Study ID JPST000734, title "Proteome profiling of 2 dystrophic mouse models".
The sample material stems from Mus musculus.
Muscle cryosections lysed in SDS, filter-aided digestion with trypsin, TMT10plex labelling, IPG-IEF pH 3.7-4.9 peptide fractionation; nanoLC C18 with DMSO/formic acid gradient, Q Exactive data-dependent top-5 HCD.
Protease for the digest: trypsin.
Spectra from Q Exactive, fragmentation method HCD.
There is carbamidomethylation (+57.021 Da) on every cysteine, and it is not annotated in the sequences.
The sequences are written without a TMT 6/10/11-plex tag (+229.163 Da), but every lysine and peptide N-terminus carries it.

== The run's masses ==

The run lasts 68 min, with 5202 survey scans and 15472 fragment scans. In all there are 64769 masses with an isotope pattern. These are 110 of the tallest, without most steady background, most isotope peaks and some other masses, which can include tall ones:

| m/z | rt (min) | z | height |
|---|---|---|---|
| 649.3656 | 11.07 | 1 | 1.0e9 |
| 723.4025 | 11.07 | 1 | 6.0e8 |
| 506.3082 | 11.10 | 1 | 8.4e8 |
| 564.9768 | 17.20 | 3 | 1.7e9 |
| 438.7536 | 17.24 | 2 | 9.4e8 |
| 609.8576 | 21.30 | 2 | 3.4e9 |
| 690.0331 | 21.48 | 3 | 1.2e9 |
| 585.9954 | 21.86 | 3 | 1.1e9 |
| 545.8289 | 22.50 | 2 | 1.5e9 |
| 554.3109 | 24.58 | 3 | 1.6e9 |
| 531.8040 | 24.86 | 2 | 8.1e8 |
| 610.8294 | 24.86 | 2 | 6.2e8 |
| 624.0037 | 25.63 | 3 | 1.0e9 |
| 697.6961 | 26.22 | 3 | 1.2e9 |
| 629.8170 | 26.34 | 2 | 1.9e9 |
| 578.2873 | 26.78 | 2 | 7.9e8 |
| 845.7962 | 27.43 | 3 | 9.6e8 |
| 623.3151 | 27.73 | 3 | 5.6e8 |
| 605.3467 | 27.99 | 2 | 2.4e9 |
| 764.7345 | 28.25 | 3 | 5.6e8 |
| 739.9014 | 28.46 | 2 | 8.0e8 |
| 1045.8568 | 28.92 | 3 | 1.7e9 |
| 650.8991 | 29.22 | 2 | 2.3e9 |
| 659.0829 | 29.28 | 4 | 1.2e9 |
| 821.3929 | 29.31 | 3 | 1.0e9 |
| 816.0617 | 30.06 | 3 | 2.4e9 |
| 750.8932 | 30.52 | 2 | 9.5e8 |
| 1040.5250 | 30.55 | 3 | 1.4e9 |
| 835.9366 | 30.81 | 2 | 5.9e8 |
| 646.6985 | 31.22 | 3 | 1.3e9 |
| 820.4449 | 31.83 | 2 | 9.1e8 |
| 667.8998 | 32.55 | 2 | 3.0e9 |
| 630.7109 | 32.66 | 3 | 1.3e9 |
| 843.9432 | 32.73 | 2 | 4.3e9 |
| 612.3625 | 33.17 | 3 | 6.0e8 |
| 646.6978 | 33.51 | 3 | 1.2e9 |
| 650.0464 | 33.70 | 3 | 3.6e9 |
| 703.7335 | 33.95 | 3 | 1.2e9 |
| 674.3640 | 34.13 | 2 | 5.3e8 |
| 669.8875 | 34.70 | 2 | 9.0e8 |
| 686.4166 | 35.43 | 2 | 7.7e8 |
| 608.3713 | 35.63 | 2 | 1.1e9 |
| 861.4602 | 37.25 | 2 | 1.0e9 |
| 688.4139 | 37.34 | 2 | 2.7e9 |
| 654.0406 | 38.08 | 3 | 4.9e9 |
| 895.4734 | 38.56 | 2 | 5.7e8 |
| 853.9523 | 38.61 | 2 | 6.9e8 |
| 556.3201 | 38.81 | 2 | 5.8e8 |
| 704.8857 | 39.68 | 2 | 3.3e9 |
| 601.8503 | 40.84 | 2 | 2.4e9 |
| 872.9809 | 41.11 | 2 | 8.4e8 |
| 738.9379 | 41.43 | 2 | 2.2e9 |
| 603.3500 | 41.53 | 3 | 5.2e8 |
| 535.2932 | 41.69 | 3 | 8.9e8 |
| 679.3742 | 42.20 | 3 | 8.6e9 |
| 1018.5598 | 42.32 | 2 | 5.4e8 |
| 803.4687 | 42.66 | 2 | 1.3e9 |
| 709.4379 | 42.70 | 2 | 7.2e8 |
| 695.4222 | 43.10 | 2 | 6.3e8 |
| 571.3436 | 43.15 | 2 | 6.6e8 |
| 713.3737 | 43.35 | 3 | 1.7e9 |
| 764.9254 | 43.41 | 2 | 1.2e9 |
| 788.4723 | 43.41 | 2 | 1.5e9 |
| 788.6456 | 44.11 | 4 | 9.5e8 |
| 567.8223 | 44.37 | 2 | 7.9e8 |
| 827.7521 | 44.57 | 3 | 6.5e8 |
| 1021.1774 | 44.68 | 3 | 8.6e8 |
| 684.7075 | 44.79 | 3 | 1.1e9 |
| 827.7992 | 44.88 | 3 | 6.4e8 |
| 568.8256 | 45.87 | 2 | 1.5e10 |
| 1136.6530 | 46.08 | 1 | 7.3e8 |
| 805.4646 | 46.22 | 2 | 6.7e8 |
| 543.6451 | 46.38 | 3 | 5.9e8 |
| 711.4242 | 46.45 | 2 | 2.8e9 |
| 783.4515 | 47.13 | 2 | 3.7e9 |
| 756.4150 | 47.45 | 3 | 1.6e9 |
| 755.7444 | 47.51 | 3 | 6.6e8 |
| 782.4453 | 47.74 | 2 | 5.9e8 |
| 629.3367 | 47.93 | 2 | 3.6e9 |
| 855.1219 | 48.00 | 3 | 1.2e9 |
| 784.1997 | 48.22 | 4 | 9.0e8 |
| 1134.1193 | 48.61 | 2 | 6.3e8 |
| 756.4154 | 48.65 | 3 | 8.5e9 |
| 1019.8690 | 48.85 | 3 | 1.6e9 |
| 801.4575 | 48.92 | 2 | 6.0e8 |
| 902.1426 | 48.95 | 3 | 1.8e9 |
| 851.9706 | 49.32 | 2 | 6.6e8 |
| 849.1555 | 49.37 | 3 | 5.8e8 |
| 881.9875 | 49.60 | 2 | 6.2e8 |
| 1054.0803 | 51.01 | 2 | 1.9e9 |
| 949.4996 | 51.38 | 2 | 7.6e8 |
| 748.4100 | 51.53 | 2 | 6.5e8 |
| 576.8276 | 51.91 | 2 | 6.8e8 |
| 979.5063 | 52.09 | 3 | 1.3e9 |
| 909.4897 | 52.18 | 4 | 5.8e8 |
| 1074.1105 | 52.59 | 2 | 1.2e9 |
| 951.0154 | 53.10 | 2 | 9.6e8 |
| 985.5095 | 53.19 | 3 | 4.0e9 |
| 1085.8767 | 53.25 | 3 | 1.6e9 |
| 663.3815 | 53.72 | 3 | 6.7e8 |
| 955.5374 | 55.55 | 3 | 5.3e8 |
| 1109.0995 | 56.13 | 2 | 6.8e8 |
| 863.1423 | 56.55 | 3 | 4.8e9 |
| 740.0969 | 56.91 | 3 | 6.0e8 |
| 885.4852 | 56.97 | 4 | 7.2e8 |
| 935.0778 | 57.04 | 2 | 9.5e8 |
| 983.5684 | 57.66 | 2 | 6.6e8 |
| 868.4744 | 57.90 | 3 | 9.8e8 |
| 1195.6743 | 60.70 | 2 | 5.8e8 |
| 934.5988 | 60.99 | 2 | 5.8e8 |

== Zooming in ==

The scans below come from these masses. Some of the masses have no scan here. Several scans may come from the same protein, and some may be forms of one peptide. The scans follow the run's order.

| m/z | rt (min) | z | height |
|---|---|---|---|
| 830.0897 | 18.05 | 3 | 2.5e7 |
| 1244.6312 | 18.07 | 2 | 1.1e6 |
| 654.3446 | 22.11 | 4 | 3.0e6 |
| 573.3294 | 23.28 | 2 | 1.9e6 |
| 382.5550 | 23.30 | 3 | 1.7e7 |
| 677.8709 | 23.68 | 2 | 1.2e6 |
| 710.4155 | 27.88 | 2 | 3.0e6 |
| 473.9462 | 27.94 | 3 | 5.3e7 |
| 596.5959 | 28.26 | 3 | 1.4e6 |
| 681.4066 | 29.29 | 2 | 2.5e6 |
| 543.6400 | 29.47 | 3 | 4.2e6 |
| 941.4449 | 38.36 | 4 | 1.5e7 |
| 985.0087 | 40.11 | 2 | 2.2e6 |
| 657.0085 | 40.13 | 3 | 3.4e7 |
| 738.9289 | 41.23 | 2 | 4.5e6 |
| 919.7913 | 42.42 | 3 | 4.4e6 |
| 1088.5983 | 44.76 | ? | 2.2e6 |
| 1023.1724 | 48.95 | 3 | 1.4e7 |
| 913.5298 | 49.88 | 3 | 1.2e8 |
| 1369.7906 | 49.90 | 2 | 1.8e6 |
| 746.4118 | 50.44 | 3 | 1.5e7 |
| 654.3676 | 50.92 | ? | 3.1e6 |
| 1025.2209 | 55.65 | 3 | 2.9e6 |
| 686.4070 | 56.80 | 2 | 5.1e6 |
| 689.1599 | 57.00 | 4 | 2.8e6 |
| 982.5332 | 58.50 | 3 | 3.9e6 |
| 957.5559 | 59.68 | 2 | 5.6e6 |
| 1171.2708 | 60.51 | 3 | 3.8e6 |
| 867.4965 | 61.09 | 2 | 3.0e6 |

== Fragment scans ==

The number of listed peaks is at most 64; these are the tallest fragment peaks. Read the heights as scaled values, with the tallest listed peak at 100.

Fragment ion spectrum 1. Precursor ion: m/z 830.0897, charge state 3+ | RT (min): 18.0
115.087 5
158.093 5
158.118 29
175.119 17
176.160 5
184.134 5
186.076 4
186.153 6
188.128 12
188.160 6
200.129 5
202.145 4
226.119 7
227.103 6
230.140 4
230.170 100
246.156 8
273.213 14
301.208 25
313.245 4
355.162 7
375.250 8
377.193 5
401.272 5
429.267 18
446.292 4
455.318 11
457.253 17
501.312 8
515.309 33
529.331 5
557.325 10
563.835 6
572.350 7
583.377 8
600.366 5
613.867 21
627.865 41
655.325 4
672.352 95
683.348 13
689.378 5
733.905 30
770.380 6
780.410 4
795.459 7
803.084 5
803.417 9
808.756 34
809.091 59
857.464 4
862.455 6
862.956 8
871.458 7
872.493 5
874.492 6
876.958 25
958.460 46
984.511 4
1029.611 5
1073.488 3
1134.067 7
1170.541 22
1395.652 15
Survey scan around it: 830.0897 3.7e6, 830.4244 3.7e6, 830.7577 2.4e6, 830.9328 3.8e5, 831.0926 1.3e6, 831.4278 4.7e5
Best candidate: AQQDKPQPDSTSPEQM(+15.99)AR, probability 99%
From: PGC-1 and ERR-induced regulator in muscle protein 1 (Perm1, Q149B8)
Labelled peaks:
y1-NH3 158.093
y1 175.119
intact tag 230.170
y2 246.156
a1 273.213
b1 301.208
int(PEQ) 355.162
a2 401.272
b2 429.267
y4-CH4SO 457.253
b5++ 515.309
a3 529.331
b3 557.325
b6++ 563.835
int(KPQ) 583.377
b7++ 627.865
b4-NH3 655.325
b4 672.352
y6-CH4SO 683.348
b9++ 733.905
y7-CH4SO 770.380
precursor-CH4SO+++ 808.756
precursor-CH4SO+++ isotope 809.091
b12-H2O++ 862.455
b12-NH3++ 862.956
b12++ 871.458
y9-CH4SO 958.460
b14++ 984.511
b5 1029.611
y10-CH4SO 1073.488
y11-CH4SO 1170.541
y13-CH4SO 1395.652

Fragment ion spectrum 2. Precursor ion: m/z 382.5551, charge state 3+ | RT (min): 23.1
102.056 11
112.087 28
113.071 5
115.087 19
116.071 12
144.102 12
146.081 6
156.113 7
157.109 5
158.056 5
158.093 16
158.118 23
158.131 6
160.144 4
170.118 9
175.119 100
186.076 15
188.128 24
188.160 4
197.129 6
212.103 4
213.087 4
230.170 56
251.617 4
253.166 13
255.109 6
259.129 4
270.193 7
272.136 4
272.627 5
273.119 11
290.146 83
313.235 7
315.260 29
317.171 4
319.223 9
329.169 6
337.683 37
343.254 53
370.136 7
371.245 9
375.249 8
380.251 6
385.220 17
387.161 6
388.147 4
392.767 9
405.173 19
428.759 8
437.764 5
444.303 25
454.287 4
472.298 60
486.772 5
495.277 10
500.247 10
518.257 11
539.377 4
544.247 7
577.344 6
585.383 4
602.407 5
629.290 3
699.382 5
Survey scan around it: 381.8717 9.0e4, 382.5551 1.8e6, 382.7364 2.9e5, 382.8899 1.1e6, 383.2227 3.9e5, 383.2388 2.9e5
Best candidate: LELRDDR, probability 99%
From: Striated muscle-specific serine/threonine-protein kinase (Speg, Q62407)
Labelled peaks:
E immonium 102.056
R-NH3 immonium 112.087
y1-H2O 157.109
y1-NH3 158.093
y1 175.119
intact tag 230.170
int(LR) 270.193
y2-H2O 272.136
y4-NH3++ 272.627
y2-NH3 273.119
y2 290.146
a1 315.260
y5-NH3++ 329.169
y5++ 337.683
b1 343.254
b4++ 371.245
int(LRD) 385.220
y3-H2O 387.161
y3-NH3 388.147
y3 405.173
b5++ 428.759
a2 444.303
b2-H2O 454.287
b2 472.298
int(LRDD) 500.247
y4-NH3 544.247
b3 585.383

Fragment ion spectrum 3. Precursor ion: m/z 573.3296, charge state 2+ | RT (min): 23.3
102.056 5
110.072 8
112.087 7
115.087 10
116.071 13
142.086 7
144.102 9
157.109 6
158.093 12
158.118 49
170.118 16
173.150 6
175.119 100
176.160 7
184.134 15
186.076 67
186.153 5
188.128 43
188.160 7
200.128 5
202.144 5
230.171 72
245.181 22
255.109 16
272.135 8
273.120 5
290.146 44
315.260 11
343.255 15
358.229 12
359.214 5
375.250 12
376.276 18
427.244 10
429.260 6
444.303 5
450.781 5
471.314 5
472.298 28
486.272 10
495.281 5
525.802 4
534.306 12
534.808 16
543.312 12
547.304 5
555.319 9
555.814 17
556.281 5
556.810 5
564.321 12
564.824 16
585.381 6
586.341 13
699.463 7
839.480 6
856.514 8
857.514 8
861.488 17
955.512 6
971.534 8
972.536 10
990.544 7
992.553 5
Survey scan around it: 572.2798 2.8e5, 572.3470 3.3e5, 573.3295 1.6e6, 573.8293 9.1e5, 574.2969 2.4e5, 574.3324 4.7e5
The same neutral mass as scan 2, in a different charge state and at about the same time. Recurring here: scan 2's b1, b2, b3, y1 and y2.
Best candidate: LELRDDR, probability 95%
From: Striated muscle-specific serine/threonine-protein kinase (Speg, Q62407)
Labelled peaks:
E immonium 102.056
R-NH3 immonium 112.087
y1-H2O 157.109
y1-NH3 158.093
y1 175.119
intact tag 230.171
y2-H2O 272.135
y2-NH3 273.120
y2 290.146
a1 315.260
b1 343.255
a2 444.303
b2 472.298
b6++ 486.272
precursor-H2O++ 564.321
precursor-H2O++ isotope 564.824
b3 585.381
b5-NH3 839.480
b5 856.514
b5 isotope 857.514
b6 971.534
b6 isotope 972.536

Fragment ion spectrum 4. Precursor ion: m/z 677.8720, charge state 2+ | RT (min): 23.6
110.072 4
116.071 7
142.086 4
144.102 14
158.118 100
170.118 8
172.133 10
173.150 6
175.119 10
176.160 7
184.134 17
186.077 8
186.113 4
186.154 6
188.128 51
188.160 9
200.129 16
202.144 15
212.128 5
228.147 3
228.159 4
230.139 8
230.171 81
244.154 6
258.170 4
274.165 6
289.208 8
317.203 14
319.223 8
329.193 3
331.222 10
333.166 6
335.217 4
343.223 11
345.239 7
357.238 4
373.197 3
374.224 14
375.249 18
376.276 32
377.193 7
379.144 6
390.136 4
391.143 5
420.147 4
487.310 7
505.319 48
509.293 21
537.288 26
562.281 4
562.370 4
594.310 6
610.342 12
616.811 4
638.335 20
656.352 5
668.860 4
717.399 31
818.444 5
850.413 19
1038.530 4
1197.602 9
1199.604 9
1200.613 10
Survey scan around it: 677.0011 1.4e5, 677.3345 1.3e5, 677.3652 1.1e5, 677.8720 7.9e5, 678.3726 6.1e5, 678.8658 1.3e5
Best candidate: SGYTPDEK, probability 90%
From: NADH dehydrogenase [ubiquinone] 1 beta subcomplex subunit 6 (Ndufb6, Q3UIU2)
Labelled peaks:
intact tag 230.171
a1 289.208
b1 317.203
b2 374.224
y1 376.276
y2-H2O 487.310
y2 505.319
a3 509.293
b3 537.288
a4 610.342
b4 638.335
precursor-H2O++ 668.860
y4 717.399
y5 818.444
b6 850.413
y7 1038.530

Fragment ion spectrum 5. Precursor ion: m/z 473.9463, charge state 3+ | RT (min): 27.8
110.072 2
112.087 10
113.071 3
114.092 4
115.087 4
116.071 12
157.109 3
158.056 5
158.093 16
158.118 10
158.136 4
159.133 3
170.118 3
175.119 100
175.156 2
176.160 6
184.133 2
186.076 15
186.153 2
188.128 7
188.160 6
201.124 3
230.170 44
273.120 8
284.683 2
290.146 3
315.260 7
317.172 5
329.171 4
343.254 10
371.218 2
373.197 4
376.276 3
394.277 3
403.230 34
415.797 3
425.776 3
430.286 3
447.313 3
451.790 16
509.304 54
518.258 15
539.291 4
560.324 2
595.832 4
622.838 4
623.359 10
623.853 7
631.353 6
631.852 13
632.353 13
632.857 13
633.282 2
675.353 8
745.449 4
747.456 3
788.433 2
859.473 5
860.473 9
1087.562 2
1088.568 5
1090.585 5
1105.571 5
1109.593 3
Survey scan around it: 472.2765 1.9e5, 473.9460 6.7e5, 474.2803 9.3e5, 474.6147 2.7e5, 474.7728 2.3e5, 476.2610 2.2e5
Best candidate: LSKDDIDR, probability 99%
From: Heat shock-related 70 kDa protein 2 (Hspa2, P17156)
Labelled peaks:
R-NH3 immonium 112.087
y1-H2O 157.109
y1-NH3 158.093
y1 175.119
intact tag 230.170
y2-NH3 273.120
y2 290.146
a1 315.260
b1 343.254
b3++ 394.277
y3 403.230
b2 430.286
b4++ 451.790
b5++ 509.304
y4 518.258
y7++ 539.291
int(SKD) 560.324
b7++ 623.359
y5 633.282
int(SKDD) 675.353

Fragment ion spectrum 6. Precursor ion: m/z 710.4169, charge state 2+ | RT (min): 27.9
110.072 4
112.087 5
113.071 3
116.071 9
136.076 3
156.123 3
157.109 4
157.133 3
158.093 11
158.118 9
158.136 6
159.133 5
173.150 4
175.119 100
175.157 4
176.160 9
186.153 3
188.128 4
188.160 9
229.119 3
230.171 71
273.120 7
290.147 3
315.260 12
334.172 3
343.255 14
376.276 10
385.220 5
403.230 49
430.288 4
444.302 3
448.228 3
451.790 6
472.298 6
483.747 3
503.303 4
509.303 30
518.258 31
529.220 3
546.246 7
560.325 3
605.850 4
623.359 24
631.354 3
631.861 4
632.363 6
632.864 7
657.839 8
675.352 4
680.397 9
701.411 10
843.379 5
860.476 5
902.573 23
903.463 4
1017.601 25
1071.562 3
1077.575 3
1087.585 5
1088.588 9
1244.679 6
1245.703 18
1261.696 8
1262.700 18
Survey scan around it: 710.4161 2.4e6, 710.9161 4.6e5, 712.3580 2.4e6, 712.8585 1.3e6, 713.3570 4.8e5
Same neutral mass as scan 5, at another charge and at about the same time. The peaks in common include scan 5's b2, b4++, b5++, b7++, y1, y2, y3 and y4.
Best candidate: LSKDDIDR, probability 99%
From: Heat shock-related 70 kDa protein 2 (Hspa2, P17156)
Labelled peaks:
R-NH3 immonium 112.087
y1-H2O 157.109
y1-NH3 158.093
y1 175.119
int(DI) 229.119
intact tag 230.171
y2-NH3 273.120
y2 290.147
a1 315.260
b1 343.255
y3-H2O 385.220
y3 403.230
b2 430.288
b4++ 451.790
b5++ 509.303
y4 518.258
int(SKD) 560.325
b7++ 623.359
int(SKDD) 675.352
precursor-H2O++ 701.411
b4 902.573
b5 1017.601
y7 1077.575
b7 1245.703

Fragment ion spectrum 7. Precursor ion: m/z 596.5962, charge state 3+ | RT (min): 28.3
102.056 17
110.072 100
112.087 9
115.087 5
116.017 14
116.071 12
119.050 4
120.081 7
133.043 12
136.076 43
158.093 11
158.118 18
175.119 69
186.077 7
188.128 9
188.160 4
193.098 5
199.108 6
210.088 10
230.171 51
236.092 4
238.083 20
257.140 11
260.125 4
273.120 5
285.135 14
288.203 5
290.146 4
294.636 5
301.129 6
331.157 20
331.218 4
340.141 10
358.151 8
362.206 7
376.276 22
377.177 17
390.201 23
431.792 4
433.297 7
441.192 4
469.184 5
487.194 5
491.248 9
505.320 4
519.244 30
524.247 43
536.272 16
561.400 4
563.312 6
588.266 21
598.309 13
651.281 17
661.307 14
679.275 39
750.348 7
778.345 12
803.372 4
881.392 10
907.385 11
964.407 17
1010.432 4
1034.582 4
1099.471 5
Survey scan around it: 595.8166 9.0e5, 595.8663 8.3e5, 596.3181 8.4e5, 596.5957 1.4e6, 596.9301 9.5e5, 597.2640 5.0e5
Best candidate: CECVEGYHFSDR, probability 99%
From: Nidogen-1 (Nid1, P10493)
Labelled peaks:
E immonium 102.056
H immonium 110.072
R-NH3 immonium 112.087
F immonium 120.081
C(cam) immonium 133.043
Y immonium 136.076
y1-NH3 158.093
y1 175.119
intact tag 230.171
int(HF-CO) 257.140
y2-NH3 273.120
int(HF) 285.135
y2 290.146
int(YH) 301.129
y5++ 331.157
int(GYH) 358.151
a1 362.206
y3 377.177
b1 390.201
int(EGYH) 487.194
a2 491.248
b2 519.244
y4 524.247
a3 651.281
y5 661.307
b3 679.275
a4 750.348
b4 778.345
y7 881.392
b5 907.385
b6 964.407
y8 1010.432

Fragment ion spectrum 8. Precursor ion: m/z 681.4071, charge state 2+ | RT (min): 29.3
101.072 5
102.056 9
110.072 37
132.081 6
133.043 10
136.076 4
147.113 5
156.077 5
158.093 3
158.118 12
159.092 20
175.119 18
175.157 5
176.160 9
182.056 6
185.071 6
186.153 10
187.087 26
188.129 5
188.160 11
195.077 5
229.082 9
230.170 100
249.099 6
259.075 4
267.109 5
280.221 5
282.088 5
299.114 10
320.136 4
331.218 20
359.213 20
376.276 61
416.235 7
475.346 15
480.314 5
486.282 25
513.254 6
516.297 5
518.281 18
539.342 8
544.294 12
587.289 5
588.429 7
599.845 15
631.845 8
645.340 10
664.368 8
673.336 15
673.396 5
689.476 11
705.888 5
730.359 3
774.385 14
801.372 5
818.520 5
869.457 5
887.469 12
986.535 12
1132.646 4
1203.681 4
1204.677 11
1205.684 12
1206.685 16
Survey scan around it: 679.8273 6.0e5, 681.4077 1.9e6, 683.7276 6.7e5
Best candidate: EGQETLVK, probability 99%
From: Carnosine synthase 1 (Carns1, Q6ZPS2)
Labelled peaks:
Q immonium 101.072
E immonium 102.056
intact tag 230.170
a1 331.218
b1 359.213
y1 376.276
b2 416.235
y2 475.346
a3 516.297
b3 544.294
y3 588.429
a4 645.340
b4 673.336
y4 689.476
b5 774.385
y5 818.520
b6-H2O 869.457
b6 887.469
b7 986.535

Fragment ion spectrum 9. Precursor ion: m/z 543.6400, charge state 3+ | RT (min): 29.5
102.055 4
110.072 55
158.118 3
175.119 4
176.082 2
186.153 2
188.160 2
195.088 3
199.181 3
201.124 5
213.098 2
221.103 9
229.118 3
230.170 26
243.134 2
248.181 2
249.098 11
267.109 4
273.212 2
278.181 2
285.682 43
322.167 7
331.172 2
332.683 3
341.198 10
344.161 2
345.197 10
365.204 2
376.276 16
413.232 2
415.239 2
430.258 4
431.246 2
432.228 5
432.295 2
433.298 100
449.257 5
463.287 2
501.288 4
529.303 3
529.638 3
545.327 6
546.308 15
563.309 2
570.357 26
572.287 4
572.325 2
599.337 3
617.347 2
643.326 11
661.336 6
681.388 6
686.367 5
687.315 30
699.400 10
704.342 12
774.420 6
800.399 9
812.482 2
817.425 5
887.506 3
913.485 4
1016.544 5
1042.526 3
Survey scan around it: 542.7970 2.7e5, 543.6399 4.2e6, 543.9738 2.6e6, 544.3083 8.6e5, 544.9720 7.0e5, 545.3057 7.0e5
Best candidate: DSR(+0.98)DLLEHGK, probability 70%
From: Junctional sarcoplasmic reticulum protein 1 (Jsrp1, Q3MI48), if the peptide is right
Labelled peaks:
E immonium 102.055
H immonium 110.072
int(HG) 195.088
int(DL-CO) 201.124
int(DL) 229.118
intact tag 230.170
int(LE) 243.134
int(EH-H2O) 249.098
int(EH) 267.109
y3++ 285.682
y4-H2O++ 341.198
b4-NH3++ 344.161
b1 345.197
y1 376.276
b2 432.228
y2 433.298
y6++ 463.287
y3 570.357
b3-NH3 572.287
y4-H2O 681.388
b4-NH3 687.315
y4 699.400
b4 704.342
b5-NH3 800.399
y5 812.482
b5 817.425
b6-NH3 913.485
b7-NH3 1042.526

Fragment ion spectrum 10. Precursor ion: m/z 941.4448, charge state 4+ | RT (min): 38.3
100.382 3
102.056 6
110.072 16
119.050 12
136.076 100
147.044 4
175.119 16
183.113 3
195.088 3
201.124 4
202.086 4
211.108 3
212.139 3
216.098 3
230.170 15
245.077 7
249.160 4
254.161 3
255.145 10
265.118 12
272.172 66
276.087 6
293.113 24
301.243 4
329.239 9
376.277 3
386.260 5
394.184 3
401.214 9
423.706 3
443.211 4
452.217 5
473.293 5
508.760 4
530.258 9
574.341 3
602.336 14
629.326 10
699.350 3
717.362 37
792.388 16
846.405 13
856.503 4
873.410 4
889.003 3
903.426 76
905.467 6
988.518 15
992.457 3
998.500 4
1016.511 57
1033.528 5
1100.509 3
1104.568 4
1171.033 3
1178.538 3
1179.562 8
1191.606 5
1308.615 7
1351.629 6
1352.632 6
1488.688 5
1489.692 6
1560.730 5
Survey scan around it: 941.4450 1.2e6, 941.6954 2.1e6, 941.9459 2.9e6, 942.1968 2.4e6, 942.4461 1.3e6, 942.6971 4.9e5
Best candidate: VGSEDEGLYEVSATNTHGQAHCSAQLYVEEPR, probability 99%
From: Striated muscle-specific serine/threonine-protein kinase (Speg, Q62407)
Labelled peaks:
E immonium 102.056
H immonium 110.072
Y immonium 136.076
y1 175.119
int(HG) 195.088
int(TN) 216.098
intact tag 230.170
int(ED) 245.077
y2-H2O 254.161
y2-NH3 255.145
int(YE-CO) 265.118
y2 272.172
int(YE) 293.113
a1 301.243
b1 329.239
b2 386.260
int(HGQA) 394.184
y3 401.214
b3 473.293
y8-NH3++ 508.760
y4 530.258
a4 574.341
b4 602.336
y5 629.326
b5-H2O 699.350
b5 717.362
y6 792.388
b6 846.405
b7 903.426
y7 905.467
a8 988.518
b8-H2O 998.500
b8 1016.511
y8 1033.528
y9 1104.568
y21++ 1178.538
y10 1191.606
b10 1308.615
y11 1351.629
y11 isotope 1352.632
y12 1488.688
y12 isotope 1489.692

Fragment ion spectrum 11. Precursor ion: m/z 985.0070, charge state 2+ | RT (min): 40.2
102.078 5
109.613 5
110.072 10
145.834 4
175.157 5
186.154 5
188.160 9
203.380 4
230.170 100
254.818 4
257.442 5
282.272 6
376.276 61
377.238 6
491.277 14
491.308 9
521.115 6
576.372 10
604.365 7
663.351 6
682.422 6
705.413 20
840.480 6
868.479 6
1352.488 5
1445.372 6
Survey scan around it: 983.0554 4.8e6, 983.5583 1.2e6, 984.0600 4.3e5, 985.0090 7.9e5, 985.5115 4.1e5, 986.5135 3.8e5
Best candidate: FNLTYVSHDGDDK, probability 99%
From: Threonine--tRNA ligase 1, cytoplasmic (Tars1, Q9D0R2)
Labelled peaks:
H immonium 110.072
intact tag 230.170
y1 376.276
b1 377.238
b2 491.277
a3 576.372
b3 604.365
y4 663.351
b4 705.413
a5 840.480
b5 868.479

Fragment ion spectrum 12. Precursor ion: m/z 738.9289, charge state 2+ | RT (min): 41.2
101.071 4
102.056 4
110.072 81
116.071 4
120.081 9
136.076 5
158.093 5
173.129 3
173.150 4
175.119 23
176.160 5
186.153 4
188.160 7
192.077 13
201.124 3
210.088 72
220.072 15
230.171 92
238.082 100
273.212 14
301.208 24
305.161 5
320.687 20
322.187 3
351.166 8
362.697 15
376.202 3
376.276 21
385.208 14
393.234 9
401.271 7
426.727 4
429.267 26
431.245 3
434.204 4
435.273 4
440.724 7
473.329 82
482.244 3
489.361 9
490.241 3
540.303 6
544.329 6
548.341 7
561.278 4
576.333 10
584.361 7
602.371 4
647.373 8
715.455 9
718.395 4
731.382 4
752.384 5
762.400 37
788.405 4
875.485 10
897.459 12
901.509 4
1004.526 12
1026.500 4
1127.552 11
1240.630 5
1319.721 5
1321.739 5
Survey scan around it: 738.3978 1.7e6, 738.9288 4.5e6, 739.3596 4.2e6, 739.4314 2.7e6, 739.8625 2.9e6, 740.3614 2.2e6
Best candidate: AQFADIEPK, probability 99%
From: Egl nine homolog 1 (Egln1, Q91YE3)
Labelled peaks:
Q immonium 101.071
E immonium 102.056
F immonium 120.081
intact tag 230.171
a1 273.212
b1 301.208
y1 376.276
a2 401.271
b2 429.267
y2 473.329
a3 548.341
b3 576.333
y3-H2O 584.361
y3 602.371
b4 647.373
y4 715.455
b5 762.400
b6 875.485
b7 1004.526

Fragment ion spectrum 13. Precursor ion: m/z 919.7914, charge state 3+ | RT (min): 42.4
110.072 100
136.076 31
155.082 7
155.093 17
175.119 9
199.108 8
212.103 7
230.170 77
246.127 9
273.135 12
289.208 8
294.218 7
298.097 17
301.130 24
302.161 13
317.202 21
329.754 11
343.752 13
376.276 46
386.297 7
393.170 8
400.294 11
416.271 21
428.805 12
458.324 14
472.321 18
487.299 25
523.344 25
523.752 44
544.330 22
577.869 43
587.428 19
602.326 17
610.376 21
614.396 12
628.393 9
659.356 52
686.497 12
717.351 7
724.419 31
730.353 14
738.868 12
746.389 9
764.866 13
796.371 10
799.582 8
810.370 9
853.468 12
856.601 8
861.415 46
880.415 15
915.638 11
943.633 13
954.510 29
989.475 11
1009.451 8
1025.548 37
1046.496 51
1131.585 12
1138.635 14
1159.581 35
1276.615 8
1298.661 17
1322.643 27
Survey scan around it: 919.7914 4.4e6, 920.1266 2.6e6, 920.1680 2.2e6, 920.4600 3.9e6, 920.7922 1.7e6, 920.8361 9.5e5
Best candidate: SVQDSDQGLYHCIATENSFK, probability 99%
From: Semaphorin-3C (Sema3c, Q62181)
Labelled peaks:
H immonium 110.072
Y immonium 136.076
intact tag 230.170
int(YH-CO) 273.135
a1 289.208
int(HC) 298.097
int(YH) 301.130
b1 317.202
y1 376.276
b2 416.271
y2 523.344
b3 544.330
y3 610.376
b4 659.356
y4 724.419
b11++ 730.353
b5 746.389
b12++ 810.370
y5 853.468
b6 861.415
y6 954.510
b7 989.475
y7 1025.548
b8 1046.496
a9 1131.585
y8 1138.635
b9 1159.581
y9 1298.661
b10 1322.643

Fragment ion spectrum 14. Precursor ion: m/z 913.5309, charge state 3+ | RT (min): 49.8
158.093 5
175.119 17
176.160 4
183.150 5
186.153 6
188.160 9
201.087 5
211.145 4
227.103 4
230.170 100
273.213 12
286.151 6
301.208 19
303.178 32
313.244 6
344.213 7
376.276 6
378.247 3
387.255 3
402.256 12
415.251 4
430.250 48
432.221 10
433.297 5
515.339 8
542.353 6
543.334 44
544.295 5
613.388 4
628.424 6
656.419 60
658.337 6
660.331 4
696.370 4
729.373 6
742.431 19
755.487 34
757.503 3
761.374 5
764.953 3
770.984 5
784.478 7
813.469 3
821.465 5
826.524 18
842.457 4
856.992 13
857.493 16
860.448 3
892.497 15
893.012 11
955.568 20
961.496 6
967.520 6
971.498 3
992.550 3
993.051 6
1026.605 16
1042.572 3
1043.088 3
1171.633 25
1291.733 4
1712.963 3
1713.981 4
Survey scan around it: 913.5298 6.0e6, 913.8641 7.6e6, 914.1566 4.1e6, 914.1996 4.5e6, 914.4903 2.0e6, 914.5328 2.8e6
Best candidate: AELLVAEAPSKPITVTVEEQR, probability 99%
From: a variant or close relative of Basement membrane-specific heparan sulfate proteoglycan core protein (Hspg2, Q05793)
Labelled peaks:
y1-NH3 158.093
y1 175.119
int(PI-CO) 183.150
int(AE) 201.087
int(PI) 211.145
intact tag 230.170
a1 273.213
y2-NH3 286.151
b1 301.208
y2 303.178
a2 402.256
b2 430.250
y3 432.221
a3 515.339
int(PSK) 542.353
b3 543.334
int(APSK) 613.388
a4 628.424
b4 656.419
y5 660.331
b5 755.487
y6 761.374
y11++ 764.953
b11++ 784.478
b6 826.524
y13++ 856.992
y13++ isotope 857.493
y7 860.448
b7 955.568
y8 961.496
y16++ 992.550
y16++ isotope 993.051
b8 1026.605
y10 1171.633
y13 1712.963
y13 isotope 1713.981

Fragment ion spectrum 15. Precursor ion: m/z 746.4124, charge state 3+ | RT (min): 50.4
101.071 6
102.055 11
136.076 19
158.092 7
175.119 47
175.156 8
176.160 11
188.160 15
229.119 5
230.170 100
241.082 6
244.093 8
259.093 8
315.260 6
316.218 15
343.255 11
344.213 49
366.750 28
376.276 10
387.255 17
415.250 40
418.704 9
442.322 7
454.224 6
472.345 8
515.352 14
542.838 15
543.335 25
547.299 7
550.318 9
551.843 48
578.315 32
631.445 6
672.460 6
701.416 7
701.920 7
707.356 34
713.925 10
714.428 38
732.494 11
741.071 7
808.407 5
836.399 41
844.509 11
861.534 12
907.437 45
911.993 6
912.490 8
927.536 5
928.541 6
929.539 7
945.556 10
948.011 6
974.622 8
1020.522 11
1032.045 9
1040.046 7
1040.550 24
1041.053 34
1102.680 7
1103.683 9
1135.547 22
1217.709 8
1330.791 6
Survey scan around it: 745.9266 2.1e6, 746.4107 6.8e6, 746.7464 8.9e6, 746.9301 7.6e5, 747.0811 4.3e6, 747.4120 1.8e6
Best candidate: NAYEEALDQLETVKR, probability 99%
From: Myosin-3 (Myh3, P13541)
Labelled peaks:
Q immonium 101.071
E immonium 102.055
Y immonium 136.076
y1-NH3 158.092
y1 175.119
int(LD) 229.119
intact tag 230.170
int(EE-H2O) 241.082
int(DQ) 244.093
int(EE) 259.093
a1 316.218
b1 344.213
y4++ 366.750
a2 387.255
b2 415.250
y2-NH3 515.352
y7-H2O++ 542.838
y7-NH3++ 543.335
a3 550.318
y7++ 551.843
b3 578.315
y3 631.445
y10++ 701.416
y10++ isotope 701.920
b4 707.356
y4 732.494
a5 808.407
b5 836.399
y5-NH3 844.509
y5 861.534
b6 907.437
y13++ 911.993
y13++ isotope 912.490
y6 974.622
b7 1020.522
y7 1102.680
y7 isotope 1103.683
b8 1135.547
y8 1217.709
y9 1330.791

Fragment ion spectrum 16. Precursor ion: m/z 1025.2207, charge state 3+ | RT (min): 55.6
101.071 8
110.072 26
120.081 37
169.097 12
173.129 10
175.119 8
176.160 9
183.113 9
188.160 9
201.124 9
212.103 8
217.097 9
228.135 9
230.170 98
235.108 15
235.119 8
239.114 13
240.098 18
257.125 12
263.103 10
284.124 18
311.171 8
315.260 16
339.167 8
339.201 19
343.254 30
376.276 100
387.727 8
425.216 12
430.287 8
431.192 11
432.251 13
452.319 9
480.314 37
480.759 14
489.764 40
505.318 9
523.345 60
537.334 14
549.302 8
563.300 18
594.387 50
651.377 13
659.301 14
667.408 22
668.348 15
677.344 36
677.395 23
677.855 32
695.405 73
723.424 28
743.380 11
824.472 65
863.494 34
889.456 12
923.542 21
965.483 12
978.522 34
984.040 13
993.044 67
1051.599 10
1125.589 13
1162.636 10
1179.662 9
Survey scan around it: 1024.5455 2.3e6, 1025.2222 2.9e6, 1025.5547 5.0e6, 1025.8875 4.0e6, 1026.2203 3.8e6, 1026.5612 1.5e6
Best candidate: LHGGTPAN(+0.98)FLDVGGGATVQQVTEAFK, probability 99%
From: Succinate--CoA ligase [ADP-forming] subunit beta, mitochondrial (Sucla2, Q9Z2I9)
Labelled peaks:
Q immonium 101.071
H immonium 110.072
F immonium 120.081
int(PA) 169.097
int(TV-CO) 173.129
int(TV-H2O) 183.113
int(TV) 201.124
int(VQ) 228.135
intact tag 230.170
int(N(+0.98)F-CO) 235.108
int(QQ) 257.125
int(N(+0.98)F) 263.103
int(PAN(+0.98)) 284.124
a1 315.260
b5-H2O++ 339.201
b1 343.254
y1 376.276
b6-H2O++ 387.727
int(PAN(+0.98)F) 431.192
b7++ 432.251
a2 452.319
b2 480.314
b8-H2O++ 480.759
b8++ 489.764
y2 523.345
b3 537.334
b9++ 563.300
y3 594.387
int(PAN(+0.98)FLD) 659.301
a5 667.408
b11-H2O++ 668.348
b5-H2O 677.395
b5 695.405
y4 723.424
y5 824.472
b7 863.494
b17-H2O++ 889.456
y6 923.542
b8 978.522
y7 1051.599
b9 1125.589
y8-NH3 1162.636
y8 1179.662

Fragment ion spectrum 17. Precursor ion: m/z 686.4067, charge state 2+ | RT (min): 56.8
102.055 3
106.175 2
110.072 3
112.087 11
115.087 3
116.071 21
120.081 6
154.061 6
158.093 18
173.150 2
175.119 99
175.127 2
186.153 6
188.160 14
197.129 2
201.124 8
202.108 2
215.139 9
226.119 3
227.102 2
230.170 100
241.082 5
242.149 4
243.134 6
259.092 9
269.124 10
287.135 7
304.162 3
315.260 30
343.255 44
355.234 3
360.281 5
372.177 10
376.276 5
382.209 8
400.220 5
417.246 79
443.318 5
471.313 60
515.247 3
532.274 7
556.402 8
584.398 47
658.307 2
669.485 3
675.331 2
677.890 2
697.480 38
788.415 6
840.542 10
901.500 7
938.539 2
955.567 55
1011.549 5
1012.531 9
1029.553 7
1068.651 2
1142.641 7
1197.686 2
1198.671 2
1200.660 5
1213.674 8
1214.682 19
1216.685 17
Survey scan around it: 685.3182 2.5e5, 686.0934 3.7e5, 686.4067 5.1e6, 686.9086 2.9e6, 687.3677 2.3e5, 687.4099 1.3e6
Best candidate: LQLLE(+14.02)DLER, probability 90%
From: Laminin subunit beta-1 (Lamb1, P02469)
Labelled peaks:
E immonium 102.055
R-NH3 immonium 112.087
y1-NH3 158.093
y1 175.119
int(LE-CO) 215.139
intact tag 230.170
int(E(+14.02)D-H2O) 241.082
int(QL) 242.149
int(LE) 243.134
int(E(+14.02)D) 259.092
y2-NH3 287.135
y2 304.162
a1 315.260
b1 343.255
int(QLL) 355.234
int(LE(+14.02)D) 372.177
y3-NH3 400.220
y3 417.246
a2 443.318
b2 471.313
y4-NH3 515.247
y4 532.274
a3 556.402
b3 584.398
y5-NH3 658.307
a4 669.485
y5 675.331
precursor-NH3++ 677.890
b4 697.480
y6 788.415
b5 840.542
y7 901.500
b6-NH3 938.539
b6 955.567
y8-H2O 1011.549
y8-NH3 1012.531
y8 1029.553
b7 1068.651
b8 1197.686

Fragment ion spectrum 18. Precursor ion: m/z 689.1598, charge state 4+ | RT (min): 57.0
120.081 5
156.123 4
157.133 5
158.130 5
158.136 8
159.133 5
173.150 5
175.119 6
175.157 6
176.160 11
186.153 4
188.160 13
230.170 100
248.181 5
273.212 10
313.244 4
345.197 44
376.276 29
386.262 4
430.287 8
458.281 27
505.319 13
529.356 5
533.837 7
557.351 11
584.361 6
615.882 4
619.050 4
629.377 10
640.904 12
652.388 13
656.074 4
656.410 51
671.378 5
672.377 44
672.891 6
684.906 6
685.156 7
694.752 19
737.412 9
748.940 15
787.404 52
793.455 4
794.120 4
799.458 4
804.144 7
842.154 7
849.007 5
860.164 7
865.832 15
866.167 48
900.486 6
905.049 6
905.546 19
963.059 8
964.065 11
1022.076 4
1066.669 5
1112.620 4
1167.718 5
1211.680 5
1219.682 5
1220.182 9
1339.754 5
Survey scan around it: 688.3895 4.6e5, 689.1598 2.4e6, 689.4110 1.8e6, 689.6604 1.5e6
Best candidate: DLVDDLKSELTGKFEK, probability 99%
From: Annexin A5 (Anxa5, P48036)
Labelled peaks:
F immonium 120.081
intact tag 230.170
b1 345.197
y1 376.276
a2 430.287
b2 458.281
y2 505.319
a3 529.356
y5++ 533.837
b3 557.351
y6++ 584.361
b7++ 629.377
y7++ 640.904
y3 652.388
y11+++ 656.410
b4 672.377
b8++ 672.891
precursor-NH3++++ 684.906
precursor-NH3++++ isotope 685.156
y12+++ 694.752
b9++ 737.412
y9++ 748.940
b5 787.404
b15+++ 793.455
b6 900.486
y5 1066.669
y6 1167.718

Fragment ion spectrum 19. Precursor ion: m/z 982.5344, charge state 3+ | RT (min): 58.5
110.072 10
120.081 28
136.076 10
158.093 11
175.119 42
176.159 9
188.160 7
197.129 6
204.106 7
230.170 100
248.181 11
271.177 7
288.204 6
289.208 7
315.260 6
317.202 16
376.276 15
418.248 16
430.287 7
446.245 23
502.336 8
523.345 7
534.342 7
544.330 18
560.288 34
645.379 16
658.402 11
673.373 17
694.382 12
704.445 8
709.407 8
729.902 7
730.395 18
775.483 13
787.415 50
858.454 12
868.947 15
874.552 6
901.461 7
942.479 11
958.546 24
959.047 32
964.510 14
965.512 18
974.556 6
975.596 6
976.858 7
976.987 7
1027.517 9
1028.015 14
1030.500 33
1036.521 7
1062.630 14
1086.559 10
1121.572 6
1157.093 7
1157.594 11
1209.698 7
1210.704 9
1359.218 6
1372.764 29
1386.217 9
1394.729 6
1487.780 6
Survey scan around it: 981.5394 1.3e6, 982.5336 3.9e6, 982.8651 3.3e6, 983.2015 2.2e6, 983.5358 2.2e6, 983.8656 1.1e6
Best candidate: SENLGQGDKADYFSTVAAVVFLR, probability 99%
From: Replication protein A 70 kDa DNA-binding subunit (Rpa1, Q8VEE4)
Labelled peaks:
F immonium 120.081
Y immonium 136.076
y1-NH3 158.093
y1 175.119
intact tag 230.170
y2-NH3 271.177
y2 288.204
a1 289.208
b1 317.202
a2 418.248
b2 446.245
y4 534.342
int(DKA) 544.330
b3 560.288
a4 645.379
b4 673.373
b9++ 694.382
y6 704.445
b10++ 729.902
b5 730.395
y7 775.483
b11++ 787.415
b6 858.454
b12++ 868.947
y8 874.552
b13++ 942.479
y15++ 958.546
y15++ isotope 959.047
y9 975.596
precursor-NH3+++ 976.858
b14-H2O++ 976.987
b15-H2O++ 1027.517
b15-NH3++ 1028.015
b8 1030.500
b15++ 1036.521
y10 1062.630
b17++ 1121.572
b18++ 1157.093
b18++ isotope 1157.594
y11 1209.698
y11 isotope 1210.704
y12 1372.764
y13 1487.780

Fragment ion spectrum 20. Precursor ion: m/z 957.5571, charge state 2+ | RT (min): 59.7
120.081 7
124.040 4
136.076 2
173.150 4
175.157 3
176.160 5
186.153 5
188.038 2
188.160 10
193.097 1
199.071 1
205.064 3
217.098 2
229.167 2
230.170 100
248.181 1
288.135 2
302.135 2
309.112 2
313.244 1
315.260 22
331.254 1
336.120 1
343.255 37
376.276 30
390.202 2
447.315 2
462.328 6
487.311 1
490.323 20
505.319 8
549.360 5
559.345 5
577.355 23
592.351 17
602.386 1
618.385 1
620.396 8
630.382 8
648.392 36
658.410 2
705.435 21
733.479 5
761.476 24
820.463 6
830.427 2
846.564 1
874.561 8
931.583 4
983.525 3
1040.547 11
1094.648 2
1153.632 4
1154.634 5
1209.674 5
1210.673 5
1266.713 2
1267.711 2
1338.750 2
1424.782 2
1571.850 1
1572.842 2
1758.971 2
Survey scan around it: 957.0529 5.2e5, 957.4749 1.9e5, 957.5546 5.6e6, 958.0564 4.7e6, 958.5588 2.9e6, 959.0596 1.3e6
Best candidate: LFSALLGYDISEK, probability 99%
From: Popeye domain-containing protein 2 (Popdc2, Q9ES82)
Labelled peaks:
F immonium 120.081
Y immonium 136.076
intact tag 230.170
a1 315.260
int(GYD) 336.120
b1 343.255
y1 376.276
a2 462.328
y2-H2O 487.311
b2 490.323
y2 505.319
a3 549.360
b3-H2O 559.345
b3 577.355
y3 592.351
a4 620.396
b4-H2O 630.382
b4 648.392
y4 705.435
a5 733.479
b5 761.476
y5 820.463
a6 846.564
b6 874.561
b7 931.583
y6 983.525
y7 1040.547
b8 1094.648
y8 1153.632
y8 isotope 1154.634
b9 1209.674
b9 isotope 1210.673
y9 1266.713
y9 isotope 1267.711
y11 1424.782
y12 1571.850
y12 isotope 1572.842

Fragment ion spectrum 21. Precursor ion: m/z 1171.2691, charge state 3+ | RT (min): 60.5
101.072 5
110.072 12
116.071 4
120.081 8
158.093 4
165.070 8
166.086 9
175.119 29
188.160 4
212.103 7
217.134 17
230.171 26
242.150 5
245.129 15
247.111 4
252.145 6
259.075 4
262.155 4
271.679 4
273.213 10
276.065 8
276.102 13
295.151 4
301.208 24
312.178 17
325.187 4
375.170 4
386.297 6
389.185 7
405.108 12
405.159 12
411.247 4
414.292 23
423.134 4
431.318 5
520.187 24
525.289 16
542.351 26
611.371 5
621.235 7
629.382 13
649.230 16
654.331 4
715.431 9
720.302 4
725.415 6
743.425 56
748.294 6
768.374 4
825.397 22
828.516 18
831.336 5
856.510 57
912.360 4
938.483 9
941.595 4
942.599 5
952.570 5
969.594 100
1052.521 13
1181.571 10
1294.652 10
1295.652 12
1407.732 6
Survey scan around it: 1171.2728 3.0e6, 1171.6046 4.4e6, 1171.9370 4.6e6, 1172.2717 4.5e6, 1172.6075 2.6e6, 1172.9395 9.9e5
Best candidate: ALQSNILPFCDEVM(+15.99)QLLLENLGNENVHR, probability 99%
From: Importin subunit beta-1 (Kpnb1, P70168)
Labelled peaks:
Q immonium 101.072
H immonium 110.072
F immonium 120.081
y1-NH3 158.093
y1 175.119
int(PF-CO) 217.134
intact tag 230.171
int(LQ) 242.150
int(PF) 245.129
int(VM(+15.99)) 247.111
a1 273.213
int(CD) 276.065
int(M(+15.99)Q) 276.102
y2-NH3 295.151
b1 301.208
y2 312.178
int(VM(+15.99)Q) 375.170
a2 386.297
int(M(+15.99)QL) 389.185
int(CDE) 405.108
int(PFC) 405.159
y3 411.247
b2 414.292
int(FCD) 423.134
int(PFCD) 520.187
y4 525.289
b3 542.351
b4-H2O 611.371
b4 629.382
int(PFCDE) 649.230
y5 654.331
a5 715.431
b5-H2O 725.415
b5 743.425
int(PFCDEV) 748.294
y6 768.374
y7 825.397
a6 828.516
b6 856.510
y8 938.483
a7 941.595
b7-NH3 952.570
b7 969.594
y9 1052.521
y10 1181.571
y11 1294.652
y11 isotope 1295.652
y12 1407.732

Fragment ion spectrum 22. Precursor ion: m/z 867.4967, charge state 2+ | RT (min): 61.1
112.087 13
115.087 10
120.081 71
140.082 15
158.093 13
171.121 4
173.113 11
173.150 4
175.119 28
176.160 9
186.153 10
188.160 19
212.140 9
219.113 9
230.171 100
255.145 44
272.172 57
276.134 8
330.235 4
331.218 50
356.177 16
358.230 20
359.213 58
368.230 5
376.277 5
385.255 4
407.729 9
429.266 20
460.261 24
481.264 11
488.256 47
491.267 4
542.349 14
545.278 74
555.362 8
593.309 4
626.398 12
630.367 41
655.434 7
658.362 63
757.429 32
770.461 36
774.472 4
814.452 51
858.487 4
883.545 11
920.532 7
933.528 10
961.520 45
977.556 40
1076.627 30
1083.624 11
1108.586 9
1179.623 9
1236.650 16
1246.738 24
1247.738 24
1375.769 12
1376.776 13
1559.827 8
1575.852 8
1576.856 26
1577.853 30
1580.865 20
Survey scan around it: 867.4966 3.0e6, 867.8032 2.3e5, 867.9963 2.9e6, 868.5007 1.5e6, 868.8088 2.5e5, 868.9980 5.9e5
Best candidate: EEGIVGFFAGLIPR, probability 99%
From: Mitochondrial carrier homolog 2 (Mtch2, Q791V5)
Labelled peaks:
R-NH3 immonium 112.087
F immonium 120.081
y1-NH3 158.093
y1 175.119
int(FA) 219.113
intact tag 230.171
y2-NH3 255.145
y2 272.172
int(FAG) 276.134
a1 331.218
b1 359.213
y3-NH3 368.230
y3 385.255
a2 460.261
b2 488.256
b3 545.278
y5 555.362
y6 626.398
a4 630.367
b4 658.362
b5 757.429
b6 814.452
precursor-H2O++ 858.487
y8 920.532
a7 933.528
b7 961.520
y9 977.556
y10 1076.627
b8 1108.586
b9 1179.623
b10 1236.650
y12 1246.738
y12 isotope 1247.738
y13 1375.769
y13 isotope 1376.776

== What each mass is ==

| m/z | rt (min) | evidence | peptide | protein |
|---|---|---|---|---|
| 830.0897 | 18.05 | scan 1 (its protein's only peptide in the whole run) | AQQDKPQPDSTSPEQM(+15.99)AR | Perm1 (rests on one peptide) |
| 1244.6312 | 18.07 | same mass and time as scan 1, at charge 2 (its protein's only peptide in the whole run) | AQQDKPQPDSTSPEQM(+15.99)AR | Perm1 (rests on one peptide) |
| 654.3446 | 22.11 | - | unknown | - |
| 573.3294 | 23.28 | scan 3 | LELRDDR | Speg |
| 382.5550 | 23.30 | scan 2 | LELRDDR | Speg |
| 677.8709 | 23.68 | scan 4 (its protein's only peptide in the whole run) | SGYTPDEK | Ndufb6 (rests on one peptide) |
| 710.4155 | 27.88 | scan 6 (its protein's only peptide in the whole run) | LSKDDIDR | Hspa2 (rests on one peptide) |
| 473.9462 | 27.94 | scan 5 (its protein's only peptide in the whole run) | LSKDDIDR | Hspa2 (rests on one peptide) |
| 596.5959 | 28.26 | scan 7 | CECVEGYHFSDR | Nid1 |
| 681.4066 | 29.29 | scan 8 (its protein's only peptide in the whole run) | EGQETLVK | Carns1 (rests on one peptide) |
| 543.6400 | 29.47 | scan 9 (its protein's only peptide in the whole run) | DSR(+0.98)DLLEHGK (uncertain) | Jsrp1, if the peptide is right (rests on one peptide) |
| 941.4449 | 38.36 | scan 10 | VGSEDEGLYEVSATNTHGQAHCSAQLYVEEPR | Speg |
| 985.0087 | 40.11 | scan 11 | FNLTYVSHDGDDK | Tars1 |
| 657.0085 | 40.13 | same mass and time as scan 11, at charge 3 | FNLTYVSHDGDDK | Tars1 |
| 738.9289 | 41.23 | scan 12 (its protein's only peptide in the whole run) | AQFADIEPK | Egln1 (rests on one peptide) |
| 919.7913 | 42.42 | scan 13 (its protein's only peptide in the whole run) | SVQDSDQGLYHCIATENSFK | Sema3c (rests on one peptide) |
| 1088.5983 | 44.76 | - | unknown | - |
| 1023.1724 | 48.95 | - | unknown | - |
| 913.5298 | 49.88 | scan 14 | AELLVAEAPSKPITVTVEEQR | a variant or close relative of Hspg2 |
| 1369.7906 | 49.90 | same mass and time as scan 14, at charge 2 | AELLVAEAPSKPITVTVEEQR | a variant or close relative of Hspg2 |
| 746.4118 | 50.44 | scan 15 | NAYEEALDQLETVKR | Myh3 |
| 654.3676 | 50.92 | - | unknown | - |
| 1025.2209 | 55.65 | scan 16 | LHGGTPAN(+0.98)FLDVGGGATVQQVTEAFK | Sucla2 |
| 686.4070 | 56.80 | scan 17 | LQLLE(+14.02)DLER | Lamb1 |
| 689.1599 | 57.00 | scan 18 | DLVDDLKSELTGKFEK | Anxa5 |
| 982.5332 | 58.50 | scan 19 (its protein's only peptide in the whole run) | SENLGQGDKADYFSTVAAVVFLR | Rpa1 (rests on one peptide) |
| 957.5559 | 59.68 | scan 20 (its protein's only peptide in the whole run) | LFSALLGYDISEK | Popdc2 (rests on one peptide) |
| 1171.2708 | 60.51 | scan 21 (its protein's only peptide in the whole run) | ALQSNILPFCDEVM(+15.99)QLLLENLGNENVHR | Kpnb1 (rests on one peptide) |
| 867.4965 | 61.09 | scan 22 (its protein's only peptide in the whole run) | EEGIVGFFAGLIPR | Mtch2 (rests on one peptide) |

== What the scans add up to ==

- Scans 2, 3 and 10: 2 peptides of Striated muscle-specific serine/threonine-protein kinase (Speg, Q62407). These scans cover residues 149-155 and 1131-1162 of its 3262 residues.